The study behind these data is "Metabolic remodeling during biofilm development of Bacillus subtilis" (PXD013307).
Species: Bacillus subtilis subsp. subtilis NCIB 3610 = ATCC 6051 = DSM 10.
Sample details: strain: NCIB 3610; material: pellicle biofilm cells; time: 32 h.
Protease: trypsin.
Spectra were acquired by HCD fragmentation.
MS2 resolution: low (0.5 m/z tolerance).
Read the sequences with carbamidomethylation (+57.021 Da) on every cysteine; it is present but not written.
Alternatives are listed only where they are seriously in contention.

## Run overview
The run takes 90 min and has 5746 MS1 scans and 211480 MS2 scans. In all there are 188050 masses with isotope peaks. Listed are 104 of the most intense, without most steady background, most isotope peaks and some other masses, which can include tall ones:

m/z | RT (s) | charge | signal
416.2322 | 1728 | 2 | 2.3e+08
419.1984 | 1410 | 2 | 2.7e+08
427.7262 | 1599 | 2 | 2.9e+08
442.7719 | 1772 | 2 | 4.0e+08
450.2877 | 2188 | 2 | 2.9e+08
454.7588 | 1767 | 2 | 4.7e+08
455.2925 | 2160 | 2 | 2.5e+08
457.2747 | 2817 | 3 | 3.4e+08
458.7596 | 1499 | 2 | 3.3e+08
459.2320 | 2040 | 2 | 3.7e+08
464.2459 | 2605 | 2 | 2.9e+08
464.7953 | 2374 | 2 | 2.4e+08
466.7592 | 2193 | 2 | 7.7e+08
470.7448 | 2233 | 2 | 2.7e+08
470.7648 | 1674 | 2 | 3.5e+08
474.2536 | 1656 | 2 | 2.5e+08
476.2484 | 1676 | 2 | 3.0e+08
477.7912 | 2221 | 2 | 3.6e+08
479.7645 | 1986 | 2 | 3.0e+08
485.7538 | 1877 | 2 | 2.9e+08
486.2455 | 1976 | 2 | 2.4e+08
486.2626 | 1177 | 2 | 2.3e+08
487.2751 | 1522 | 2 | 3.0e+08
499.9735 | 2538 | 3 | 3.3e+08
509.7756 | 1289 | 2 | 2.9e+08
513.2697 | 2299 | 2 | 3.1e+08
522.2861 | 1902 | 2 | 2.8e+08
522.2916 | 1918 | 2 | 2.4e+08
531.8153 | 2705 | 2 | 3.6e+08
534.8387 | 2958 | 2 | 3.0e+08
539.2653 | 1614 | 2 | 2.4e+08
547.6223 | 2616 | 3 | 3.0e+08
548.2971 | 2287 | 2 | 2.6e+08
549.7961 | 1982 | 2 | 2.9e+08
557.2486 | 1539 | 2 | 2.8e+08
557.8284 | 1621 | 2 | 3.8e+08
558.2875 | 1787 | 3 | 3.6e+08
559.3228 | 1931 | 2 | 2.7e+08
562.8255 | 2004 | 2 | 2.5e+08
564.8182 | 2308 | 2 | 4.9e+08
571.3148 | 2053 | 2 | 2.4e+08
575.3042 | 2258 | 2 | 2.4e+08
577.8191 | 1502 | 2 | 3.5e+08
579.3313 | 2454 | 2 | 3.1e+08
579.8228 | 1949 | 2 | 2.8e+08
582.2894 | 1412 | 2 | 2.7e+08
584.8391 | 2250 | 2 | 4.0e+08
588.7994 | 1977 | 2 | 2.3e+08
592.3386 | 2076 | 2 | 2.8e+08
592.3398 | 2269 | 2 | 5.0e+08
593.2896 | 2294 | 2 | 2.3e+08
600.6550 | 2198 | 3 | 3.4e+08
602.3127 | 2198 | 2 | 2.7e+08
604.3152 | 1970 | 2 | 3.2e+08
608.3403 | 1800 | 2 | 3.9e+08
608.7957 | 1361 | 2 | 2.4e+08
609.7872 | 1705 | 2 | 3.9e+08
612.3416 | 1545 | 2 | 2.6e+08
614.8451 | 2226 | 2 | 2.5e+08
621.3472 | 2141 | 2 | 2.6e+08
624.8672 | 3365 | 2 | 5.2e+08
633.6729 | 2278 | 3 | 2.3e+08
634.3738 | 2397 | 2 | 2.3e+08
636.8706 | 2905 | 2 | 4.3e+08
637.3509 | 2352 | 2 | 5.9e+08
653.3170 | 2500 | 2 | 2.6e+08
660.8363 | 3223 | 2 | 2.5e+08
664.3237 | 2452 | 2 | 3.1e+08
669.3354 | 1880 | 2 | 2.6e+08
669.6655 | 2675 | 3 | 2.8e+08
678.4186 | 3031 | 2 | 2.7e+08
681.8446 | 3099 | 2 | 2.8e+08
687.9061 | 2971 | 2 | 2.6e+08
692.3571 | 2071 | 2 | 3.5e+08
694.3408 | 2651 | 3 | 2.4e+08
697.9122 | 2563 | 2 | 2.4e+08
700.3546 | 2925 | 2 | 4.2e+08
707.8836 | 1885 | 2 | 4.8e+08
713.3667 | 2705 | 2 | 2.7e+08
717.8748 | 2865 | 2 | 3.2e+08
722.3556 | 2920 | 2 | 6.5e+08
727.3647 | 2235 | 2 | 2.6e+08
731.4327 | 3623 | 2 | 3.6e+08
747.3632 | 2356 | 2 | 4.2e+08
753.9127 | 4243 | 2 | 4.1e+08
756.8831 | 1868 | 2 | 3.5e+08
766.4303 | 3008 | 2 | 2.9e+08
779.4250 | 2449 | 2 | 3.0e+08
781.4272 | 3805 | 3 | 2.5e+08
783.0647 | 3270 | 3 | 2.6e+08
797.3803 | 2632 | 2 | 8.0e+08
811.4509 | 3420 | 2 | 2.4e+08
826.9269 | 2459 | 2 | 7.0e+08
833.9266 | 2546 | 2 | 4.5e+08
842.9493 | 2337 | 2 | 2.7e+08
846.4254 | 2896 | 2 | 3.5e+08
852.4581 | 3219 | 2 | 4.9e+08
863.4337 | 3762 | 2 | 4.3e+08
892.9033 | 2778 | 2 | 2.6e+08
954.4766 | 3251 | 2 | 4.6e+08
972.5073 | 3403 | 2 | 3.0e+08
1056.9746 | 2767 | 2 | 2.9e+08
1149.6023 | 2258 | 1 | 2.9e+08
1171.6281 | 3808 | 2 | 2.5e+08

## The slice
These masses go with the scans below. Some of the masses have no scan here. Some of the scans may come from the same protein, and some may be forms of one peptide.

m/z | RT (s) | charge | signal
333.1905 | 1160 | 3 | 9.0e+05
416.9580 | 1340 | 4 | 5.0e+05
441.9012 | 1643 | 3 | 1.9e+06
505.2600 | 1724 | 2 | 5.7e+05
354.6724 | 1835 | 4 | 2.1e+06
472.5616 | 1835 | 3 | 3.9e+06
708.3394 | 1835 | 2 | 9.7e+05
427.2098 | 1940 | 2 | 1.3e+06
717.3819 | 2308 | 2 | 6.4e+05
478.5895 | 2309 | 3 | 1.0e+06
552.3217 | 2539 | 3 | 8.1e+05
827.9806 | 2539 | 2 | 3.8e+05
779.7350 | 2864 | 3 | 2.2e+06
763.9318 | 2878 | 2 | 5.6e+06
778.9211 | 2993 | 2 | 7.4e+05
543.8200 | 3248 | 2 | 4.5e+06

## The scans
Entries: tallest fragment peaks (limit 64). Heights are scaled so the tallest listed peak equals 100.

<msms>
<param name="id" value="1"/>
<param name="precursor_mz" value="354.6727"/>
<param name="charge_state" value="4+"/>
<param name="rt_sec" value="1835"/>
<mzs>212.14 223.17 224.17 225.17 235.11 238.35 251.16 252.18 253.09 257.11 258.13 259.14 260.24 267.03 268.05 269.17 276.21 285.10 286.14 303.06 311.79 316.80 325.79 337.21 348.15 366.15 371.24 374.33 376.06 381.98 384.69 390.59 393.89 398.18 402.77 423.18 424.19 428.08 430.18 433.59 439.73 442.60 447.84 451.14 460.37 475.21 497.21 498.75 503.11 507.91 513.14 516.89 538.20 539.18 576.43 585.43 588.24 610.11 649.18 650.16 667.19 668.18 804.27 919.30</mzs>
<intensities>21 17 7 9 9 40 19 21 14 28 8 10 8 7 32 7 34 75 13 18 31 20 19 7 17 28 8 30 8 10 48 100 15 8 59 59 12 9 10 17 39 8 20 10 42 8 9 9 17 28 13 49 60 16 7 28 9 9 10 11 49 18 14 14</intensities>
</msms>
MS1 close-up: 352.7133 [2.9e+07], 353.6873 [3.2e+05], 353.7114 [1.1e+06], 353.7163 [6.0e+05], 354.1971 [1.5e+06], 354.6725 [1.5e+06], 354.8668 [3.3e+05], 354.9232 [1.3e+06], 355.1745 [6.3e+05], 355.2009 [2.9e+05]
Ion assignments: 212.14 y3(2+), 276.21 y2, 366.15 b3-18 or b6-18(2+), 390.59 y9(3+), 402.77 y6(2+), 423.18 y3, 424.19 y3 M+1, 439.73 b7(2+) or y10(3+), 460.37 y7(2+), 497.21 b4 or b8(2+), 516.89 y8(2+), 538.20 y4, 539.18 y4 M+1, 576.43 y9-18(2+), 585.43 y9(2+), 667.19 y5, 668.18 y5 M+1, 804.27 y6, 919.30 y7
Sequence: VFHLDHEDFTR (confidence 0.99)
Protein: Uncharacterized protein YwfO (ywfO, P39651)

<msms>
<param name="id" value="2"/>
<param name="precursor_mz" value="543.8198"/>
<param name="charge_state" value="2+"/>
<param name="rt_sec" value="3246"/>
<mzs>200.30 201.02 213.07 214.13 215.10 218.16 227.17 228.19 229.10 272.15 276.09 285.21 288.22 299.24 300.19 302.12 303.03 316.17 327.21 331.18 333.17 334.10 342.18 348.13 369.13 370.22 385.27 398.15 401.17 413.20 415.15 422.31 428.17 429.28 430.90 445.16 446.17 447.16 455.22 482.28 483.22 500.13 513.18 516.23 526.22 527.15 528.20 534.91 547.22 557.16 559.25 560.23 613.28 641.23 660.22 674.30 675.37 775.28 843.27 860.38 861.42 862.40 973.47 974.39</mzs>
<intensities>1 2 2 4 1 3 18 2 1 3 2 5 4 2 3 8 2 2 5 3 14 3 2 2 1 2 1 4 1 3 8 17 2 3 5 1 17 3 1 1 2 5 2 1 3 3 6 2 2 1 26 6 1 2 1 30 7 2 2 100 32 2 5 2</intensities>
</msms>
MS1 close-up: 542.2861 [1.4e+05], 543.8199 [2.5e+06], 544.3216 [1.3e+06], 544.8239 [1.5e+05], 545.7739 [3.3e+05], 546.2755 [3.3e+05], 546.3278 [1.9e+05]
Ion assignments: 227.17 b2, 316.17 y3-17, 333.17 y3, 413.20 b3, 446.17 y4, 447.16 y4 M+1, 528.20 b4, 559.25 y5, 560.23 y5 M+1, 641.23 b5, 674.30 y6, 675.37 y6 M+1, 860.38 y7, 861.42 y7 M+1, 973.47 y8, 974.39 y8 M+1
Sequence: LIWDLIGTR (confidence 0.99)
Protein: Uncharacterized protein YwfO (ywfO, P39651)

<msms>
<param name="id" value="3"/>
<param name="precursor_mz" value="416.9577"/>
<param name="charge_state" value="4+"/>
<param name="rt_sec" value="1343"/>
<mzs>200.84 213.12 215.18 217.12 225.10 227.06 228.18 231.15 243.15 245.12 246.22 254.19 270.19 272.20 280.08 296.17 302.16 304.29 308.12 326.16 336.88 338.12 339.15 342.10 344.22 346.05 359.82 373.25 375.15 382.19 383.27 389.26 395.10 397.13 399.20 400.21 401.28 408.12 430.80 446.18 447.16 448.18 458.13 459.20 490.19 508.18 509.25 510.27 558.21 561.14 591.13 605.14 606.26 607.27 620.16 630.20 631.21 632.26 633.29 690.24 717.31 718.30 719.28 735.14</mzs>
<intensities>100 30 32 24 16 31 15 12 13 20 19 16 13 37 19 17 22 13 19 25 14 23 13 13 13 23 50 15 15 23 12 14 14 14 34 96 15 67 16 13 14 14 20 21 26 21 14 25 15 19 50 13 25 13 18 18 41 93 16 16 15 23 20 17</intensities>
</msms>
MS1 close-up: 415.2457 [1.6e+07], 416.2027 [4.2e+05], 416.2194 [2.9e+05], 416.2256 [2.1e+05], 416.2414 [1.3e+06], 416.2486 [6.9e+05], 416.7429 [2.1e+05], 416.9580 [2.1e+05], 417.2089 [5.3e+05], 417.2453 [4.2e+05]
Ion assignments: no assignments
Sequence: no confident match

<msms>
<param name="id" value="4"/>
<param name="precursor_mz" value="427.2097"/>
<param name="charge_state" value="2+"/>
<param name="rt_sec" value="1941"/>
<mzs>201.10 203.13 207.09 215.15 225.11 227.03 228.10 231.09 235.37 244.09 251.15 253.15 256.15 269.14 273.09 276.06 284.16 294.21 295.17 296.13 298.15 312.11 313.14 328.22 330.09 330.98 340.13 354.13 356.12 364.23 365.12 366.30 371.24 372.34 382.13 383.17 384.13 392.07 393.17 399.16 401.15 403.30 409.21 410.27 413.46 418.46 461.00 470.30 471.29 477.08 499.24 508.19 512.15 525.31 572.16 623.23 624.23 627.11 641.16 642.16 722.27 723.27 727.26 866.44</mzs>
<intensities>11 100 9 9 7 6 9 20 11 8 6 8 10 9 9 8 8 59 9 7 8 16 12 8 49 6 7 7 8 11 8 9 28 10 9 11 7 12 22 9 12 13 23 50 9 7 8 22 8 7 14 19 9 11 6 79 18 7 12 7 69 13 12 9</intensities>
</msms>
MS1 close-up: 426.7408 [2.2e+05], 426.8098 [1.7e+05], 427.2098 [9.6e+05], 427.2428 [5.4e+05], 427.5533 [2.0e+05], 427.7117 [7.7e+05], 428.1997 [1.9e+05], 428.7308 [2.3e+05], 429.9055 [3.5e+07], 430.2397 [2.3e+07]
Ion assignments: 203.13 a2, 231.09 b2, 276.06 y2-18, 294.21 y2, 312.11 y5(2+), 328.22 b3-18, 393.17 y3, 461.00 b4, 508.19 y4, 623.23 y5, 624.23 y5 M+1, 722.27 y6, 723.27 y6 M+1
Sequence: MVDDVFK (confidence 0.90)
Protein: Uncharacterized protein YwfO (ywfO, P39651)

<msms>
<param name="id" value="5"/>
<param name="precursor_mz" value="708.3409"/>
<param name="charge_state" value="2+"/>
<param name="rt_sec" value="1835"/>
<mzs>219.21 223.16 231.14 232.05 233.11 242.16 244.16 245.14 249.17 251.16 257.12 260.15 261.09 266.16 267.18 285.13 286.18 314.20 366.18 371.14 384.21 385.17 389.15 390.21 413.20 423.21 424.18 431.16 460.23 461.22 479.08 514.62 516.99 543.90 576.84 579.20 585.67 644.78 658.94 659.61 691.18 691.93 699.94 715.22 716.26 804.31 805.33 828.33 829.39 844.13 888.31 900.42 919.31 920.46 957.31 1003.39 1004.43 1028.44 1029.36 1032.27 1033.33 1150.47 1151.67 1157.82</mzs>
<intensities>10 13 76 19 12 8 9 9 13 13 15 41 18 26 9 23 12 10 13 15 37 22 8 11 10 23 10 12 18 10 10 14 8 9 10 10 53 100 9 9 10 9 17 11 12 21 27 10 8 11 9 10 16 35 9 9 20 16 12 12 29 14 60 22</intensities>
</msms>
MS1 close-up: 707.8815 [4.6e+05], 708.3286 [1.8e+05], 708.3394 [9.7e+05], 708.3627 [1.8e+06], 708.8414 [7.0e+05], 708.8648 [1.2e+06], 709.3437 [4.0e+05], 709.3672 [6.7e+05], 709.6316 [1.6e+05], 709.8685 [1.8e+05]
The same neutral mass as scan 1, at another charge and at about the same time. Shared peaks include that scan's y3, y6, y7, y7(2+), y8(2+) and y9(2+).
Ion assignments: 219.21 a2, 366.18 b3-18, 384.21 b3, 423.21 y3, 460.23 y7(2+), 516.99 y8(2+), 585.67 y9(2+), 658.94 y10(2+), 804.31 y6, 919.31 y7, 1032.27 y8
Sequence: VFHLDHEDFTR (confidence 0.98)
Protein: Uncharacterized protein YwfO (ywfO, P39651)

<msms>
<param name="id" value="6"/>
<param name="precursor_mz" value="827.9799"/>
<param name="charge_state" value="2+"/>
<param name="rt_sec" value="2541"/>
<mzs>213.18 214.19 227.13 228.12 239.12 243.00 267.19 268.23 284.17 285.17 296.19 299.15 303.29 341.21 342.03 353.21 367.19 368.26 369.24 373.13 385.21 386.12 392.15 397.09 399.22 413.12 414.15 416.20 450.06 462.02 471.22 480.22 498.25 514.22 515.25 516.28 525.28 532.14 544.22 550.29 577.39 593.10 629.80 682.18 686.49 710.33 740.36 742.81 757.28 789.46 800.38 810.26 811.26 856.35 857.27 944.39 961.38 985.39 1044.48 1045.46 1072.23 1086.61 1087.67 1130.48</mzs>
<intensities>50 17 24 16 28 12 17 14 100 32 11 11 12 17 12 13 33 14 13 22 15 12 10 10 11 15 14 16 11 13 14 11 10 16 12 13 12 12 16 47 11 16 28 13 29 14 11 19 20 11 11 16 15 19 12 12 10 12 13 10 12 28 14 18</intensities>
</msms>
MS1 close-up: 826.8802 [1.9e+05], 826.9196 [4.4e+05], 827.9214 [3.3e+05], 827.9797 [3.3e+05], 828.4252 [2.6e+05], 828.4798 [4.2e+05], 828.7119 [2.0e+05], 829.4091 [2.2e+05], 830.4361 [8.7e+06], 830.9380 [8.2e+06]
Ion assignments: 284.17 b3, 303.29 y2, 397.09 b4, 399.22 y3-17, 416.20 y3, 498.25 y4-17, 629.80 y11(2+), 686.49 y12(2+), 740.36 y6-17, 742.81 y13(2+), 757.28 y6, 856.35 y7, 857.27 y7 M+1, 985.39 y8, 1086.61 y9, 1087.67 y9 M+1
Sequence: GIILGDTEVNQVLRK (confidence 0.99)
Protein: Uncharacterized protein YwfO (ywfO, P39651)

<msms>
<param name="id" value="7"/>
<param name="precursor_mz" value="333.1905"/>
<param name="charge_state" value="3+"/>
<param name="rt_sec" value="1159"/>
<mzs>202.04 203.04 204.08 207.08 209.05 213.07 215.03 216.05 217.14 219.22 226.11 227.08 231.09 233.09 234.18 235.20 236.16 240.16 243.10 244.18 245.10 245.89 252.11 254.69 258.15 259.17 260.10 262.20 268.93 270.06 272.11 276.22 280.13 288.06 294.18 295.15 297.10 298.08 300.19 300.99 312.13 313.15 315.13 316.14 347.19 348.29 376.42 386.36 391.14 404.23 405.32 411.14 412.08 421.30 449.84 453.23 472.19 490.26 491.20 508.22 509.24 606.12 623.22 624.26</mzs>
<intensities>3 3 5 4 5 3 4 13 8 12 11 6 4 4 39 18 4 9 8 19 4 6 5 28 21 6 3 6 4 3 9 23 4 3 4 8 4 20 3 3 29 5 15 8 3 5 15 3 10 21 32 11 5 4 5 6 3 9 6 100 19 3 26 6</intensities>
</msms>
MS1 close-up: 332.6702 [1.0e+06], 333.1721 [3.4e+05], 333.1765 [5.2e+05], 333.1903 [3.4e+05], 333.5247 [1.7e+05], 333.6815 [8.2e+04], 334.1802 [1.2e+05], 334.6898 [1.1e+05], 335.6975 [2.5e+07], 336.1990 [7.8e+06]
Ion assignments: 254.69 y4(2+), 312.13 y2, 347.19 a3, 376.42 y6(2+), 411.14 y3, 490.26 b4, 508.22 y4, 509.24 y4 M+1, 623.22 y5, 624.26 y5 M+1
Sequence: VFKDPVHR (confidence 0.99)
Protein: Uncharacterized protein YwfO (ywfO, P39651)

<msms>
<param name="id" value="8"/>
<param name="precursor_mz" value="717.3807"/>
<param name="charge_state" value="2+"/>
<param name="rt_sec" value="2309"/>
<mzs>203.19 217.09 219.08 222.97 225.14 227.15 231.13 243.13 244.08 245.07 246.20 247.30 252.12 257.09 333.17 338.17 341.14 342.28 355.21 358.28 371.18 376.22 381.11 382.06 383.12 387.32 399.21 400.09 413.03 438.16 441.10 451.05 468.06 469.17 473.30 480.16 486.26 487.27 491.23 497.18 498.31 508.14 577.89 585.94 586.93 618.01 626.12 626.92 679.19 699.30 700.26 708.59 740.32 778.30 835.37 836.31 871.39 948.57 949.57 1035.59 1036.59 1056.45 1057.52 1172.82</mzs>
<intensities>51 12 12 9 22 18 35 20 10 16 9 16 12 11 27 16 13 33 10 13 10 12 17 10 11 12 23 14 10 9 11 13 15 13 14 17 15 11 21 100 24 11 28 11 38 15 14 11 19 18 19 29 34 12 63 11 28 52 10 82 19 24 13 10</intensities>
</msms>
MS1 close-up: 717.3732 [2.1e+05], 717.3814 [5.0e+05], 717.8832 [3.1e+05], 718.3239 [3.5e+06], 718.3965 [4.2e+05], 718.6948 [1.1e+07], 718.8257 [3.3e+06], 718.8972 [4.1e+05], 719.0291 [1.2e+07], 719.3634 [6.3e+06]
Ion assignments: 245.07 b2-17, 371.18 a3, 381.11 b3-18, 387.32 y3, 399.21 b3, 486.26 b4, 586.93 y10(2+), 708.59 precursor-18(2+), 835.37 y7, 836.31 y7 M+1, 948.57 y8, 949.57 y8 M+1, 1035.59 y9, 1036.59 y9 M+1
Sequence: FNHSLGVYEIVR (confidence 0.99)
Protein: Uncharacterized protein YwfO (ywfO, P39651)

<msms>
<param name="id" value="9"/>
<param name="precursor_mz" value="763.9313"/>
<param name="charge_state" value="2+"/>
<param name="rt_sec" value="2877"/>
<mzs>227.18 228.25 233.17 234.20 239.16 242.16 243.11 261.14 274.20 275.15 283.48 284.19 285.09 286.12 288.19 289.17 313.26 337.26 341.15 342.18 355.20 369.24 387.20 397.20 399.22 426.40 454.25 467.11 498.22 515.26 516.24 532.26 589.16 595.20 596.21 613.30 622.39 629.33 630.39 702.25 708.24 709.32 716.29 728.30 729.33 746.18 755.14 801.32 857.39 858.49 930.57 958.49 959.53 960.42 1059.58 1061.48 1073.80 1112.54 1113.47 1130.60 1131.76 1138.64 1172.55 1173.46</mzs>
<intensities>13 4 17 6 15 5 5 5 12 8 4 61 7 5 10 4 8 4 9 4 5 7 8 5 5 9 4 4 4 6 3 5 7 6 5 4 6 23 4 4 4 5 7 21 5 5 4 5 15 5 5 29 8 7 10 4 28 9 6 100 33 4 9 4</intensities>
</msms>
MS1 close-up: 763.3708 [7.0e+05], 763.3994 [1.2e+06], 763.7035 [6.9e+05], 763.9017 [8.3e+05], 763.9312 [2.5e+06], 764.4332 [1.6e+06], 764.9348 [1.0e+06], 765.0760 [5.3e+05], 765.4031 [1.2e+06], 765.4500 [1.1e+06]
Relative to scan 6, this peptide measures about 128.10 Da lighter. The peaks in common include that scan's b3 and b4. Moved by the same mass: that scan's y3 to 288.19 (y2 here), y6 to 629.33 (y5 here), y7 to 728.30 (y6 here), y8 to 857.39 (y7 here), y9 to 958.49 (y8 here).
Ion assignments: 284.19 b3, 288.19 y2, 387.20 y3, 397.20 b4, 426.40 a5, 454.25 b5, 498.22 y4-17, 515.26 y4, 622.39 y11(2+), 629.33 y5, 630.39 y5 M+1, 728.30 y6, 729.33 y6 M+1, 857.39 y7, 858.49 y7 M+1, 958.49 y8, 959.53 y8 M+1, 1112.54 y10-18 or a11, 1130.60 y10, 1131.76 y10 M+1
Sequence: GIILGDTEVNQVLR (confidence 0.99)
Protein: Uncharacterized protein YwfO (ywfO, P39651)

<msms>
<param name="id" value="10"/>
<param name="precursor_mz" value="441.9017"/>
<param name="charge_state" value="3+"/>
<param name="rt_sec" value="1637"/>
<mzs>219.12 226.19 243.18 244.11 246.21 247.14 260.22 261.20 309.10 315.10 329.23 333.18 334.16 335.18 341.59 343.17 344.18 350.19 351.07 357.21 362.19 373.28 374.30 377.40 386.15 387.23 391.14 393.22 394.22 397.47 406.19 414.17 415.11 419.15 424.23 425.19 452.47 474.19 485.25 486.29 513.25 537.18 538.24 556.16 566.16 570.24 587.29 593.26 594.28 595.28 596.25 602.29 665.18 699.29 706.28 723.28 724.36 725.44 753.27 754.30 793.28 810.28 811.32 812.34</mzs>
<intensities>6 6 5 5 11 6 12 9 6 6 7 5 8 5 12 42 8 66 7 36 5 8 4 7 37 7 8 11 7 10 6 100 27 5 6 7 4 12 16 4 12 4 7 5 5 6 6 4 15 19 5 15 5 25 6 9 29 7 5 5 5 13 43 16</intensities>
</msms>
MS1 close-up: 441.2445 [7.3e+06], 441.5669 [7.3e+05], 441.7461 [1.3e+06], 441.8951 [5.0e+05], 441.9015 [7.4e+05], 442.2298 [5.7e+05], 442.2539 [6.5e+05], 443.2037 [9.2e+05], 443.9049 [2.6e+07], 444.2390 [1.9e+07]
Ion assignments: no assignments
Sequence: no reliable match

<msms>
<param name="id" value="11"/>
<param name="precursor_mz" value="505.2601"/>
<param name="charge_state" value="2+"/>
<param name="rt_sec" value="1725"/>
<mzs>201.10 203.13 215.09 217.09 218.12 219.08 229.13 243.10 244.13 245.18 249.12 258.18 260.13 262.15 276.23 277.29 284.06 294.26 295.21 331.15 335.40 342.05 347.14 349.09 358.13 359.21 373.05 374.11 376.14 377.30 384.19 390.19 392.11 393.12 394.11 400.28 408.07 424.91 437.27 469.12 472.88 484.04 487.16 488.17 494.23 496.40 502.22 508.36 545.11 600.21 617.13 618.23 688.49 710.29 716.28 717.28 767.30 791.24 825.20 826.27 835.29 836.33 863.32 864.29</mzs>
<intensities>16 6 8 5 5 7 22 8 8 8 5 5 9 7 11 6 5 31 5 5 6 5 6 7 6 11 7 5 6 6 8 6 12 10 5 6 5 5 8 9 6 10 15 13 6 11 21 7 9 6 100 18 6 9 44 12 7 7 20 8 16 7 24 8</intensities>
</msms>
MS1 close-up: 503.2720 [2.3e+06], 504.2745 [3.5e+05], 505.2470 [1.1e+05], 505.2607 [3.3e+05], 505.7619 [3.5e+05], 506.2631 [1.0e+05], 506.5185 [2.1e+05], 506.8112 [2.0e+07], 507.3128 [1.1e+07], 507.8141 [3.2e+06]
Against scan 4, this peptide measures about 156.10 Da heavier. Recurring here: scan 4's y2 and y4. Moved by the same mass: scan 4's b4 to 617.13 (b5 here).
Ion assignments: 260.13 a2, 276.23 y2-18, 294.26 y2, 359.21 a3, 376.14 y3-17, 484.04 b4-18, 496.40 precursor-18(2+), 502.22 b4, 508.36 y4, 600.21 b5-17, 617.13 b5, 618.23 b5 M+1, 716.28 b6, 717.28 b6 M+1, 835.29 y7-18 or a7, 863.32 b7, 864.29 b7 M+1
Sequence: RMVDDVFK (confidence 0.65)
Protein: Uncharacterized protein YwfO (ywfO, P39651), if the peptide is right

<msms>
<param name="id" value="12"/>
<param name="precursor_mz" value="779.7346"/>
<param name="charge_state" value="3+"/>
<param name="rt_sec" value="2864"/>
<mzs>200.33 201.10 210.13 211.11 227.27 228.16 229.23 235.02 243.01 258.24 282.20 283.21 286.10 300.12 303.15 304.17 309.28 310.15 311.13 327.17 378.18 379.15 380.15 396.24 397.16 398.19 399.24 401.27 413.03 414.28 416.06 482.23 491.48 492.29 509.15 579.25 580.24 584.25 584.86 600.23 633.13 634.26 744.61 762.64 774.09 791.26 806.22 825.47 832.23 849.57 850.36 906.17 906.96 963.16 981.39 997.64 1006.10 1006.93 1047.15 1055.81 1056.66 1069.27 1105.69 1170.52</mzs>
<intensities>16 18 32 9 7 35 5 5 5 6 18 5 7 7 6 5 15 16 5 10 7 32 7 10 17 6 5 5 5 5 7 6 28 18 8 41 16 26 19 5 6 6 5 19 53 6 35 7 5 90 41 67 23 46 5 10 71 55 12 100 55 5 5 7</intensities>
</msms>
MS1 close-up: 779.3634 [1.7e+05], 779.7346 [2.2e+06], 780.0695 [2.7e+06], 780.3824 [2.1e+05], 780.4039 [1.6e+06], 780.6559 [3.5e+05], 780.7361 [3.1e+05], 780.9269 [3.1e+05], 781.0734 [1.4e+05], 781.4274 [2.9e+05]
Ion assignments: 210.13 b2-18, 228.16 b2, 286.10 y2-17, 303.15 y2, 309.28 b3-18, 310.15 b3-17, 327.17 b3, 396.24 b4-18, 397.16 b4-17, 414.28 b4, 491.48 y7(2+), 579.25 y4, 580.24 y4 M+1, 584.25 y9(2+), 762.64 y12(2+), 774.09 precursor-18(3+), 806.22 y13(2+), 825.47 y6, 849.57 y14(2+), 906.17 y15(2+), 981.39 y7, 1006.10 y17(2+), 1055.81 y18(2+), 1170.52 b11
Sequence: QVVSLISSQIDADRMDYLQR (confidence 0.99)
Protein: Uncharacterized protein YwfO (ywfO, P39651)

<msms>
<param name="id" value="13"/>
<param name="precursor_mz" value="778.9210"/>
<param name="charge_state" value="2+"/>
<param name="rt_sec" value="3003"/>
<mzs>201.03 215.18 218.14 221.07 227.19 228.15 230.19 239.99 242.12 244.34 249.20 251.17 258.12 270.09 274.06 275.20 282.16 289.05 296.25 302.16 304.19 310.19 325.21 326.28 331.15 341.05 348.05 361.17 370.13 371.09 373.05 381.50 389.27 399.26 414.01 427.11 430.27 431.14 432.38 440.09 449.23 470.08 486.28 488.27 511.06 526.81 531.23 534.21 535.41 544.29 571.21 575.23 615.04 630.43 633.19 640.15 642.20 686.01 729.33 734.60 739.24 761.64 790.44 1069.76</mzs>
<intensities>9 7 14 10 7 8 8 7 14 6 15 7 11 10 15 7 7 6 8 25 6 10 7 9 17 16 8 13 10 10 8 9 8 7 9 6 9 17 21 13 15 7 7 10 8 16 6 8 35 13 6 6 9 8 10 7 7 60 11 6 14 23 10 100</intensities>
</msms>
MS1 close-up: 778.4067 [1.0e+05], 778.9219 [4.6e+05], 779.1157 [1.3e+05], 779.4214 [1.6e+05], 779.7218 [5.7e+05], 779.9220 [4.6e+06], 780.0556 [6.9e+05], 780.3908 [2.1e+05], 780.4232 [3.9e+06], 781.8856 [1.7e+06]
Ion assignments: 201.03 y2-17, 218.14 y2, 331.15 y3, 341.05 b4, 430.27 y4, 470.08 b5-18, 488.27 b5, 535.41 y10(2+), 630.43 y6, 686.01 y13(2+), 729.33 y7, 1069.76 y10
Sequence: VSPGFPQDVAEVIAK (confidence 0.99)
Protein: Uncharacterized protein YwfO (ywfO, P39651)

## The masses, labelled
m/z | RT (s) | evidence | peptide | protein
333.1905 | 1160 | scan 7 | VFKDPVHR | ywfO
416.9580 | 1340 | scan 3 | unknown | -
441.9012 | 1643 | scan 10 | unknown | -
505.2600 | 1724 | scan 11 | RMVDDVFK (uncertain) | ywfO, if the peptide is right
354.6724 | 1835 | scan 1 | VFHLDHEDFTR | ywfO
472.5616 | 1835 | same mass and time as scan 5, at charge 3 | VFHLDHEDFTR | ywfO
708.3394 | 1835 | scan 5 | VFHLDHEDFTR | ywfO
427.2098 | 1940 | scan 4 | MVDDVFK | ywfO
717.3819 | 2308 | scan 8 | FNHSLGVYEIVR | ywfO
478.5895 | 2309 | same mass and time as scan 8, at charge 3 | FNHSLGVYEIVR | ywfO
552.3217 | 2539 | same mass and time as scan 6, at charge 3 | GIILGDTEVNQVLRK | ywfO
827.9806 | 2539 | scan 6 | GIILGDTEVNQVLRK | ywfO
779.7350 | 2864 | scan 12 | QVVSLISSQIDADRMDYLQR | ywfO
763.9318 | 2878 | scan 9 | GIILGDTEVNQVLR | ywfO
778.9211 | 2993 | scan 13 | VSPGFPQDVAEVIAK | ywfO
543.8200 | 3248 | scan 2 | LIWDLIGTR | ywfO

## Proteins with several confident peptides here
- Scans 1, 2, 4, 5, 6, 7, 8, 9, 12 and 13: 9 peptides of Uncharacterized protein YwfO (ywfO, P39651). These scans cover residues 13-20, 28-36, 62-73, 75-81, 115-155 and 161-180 of its 433 residues. Scan 11 may belong here too.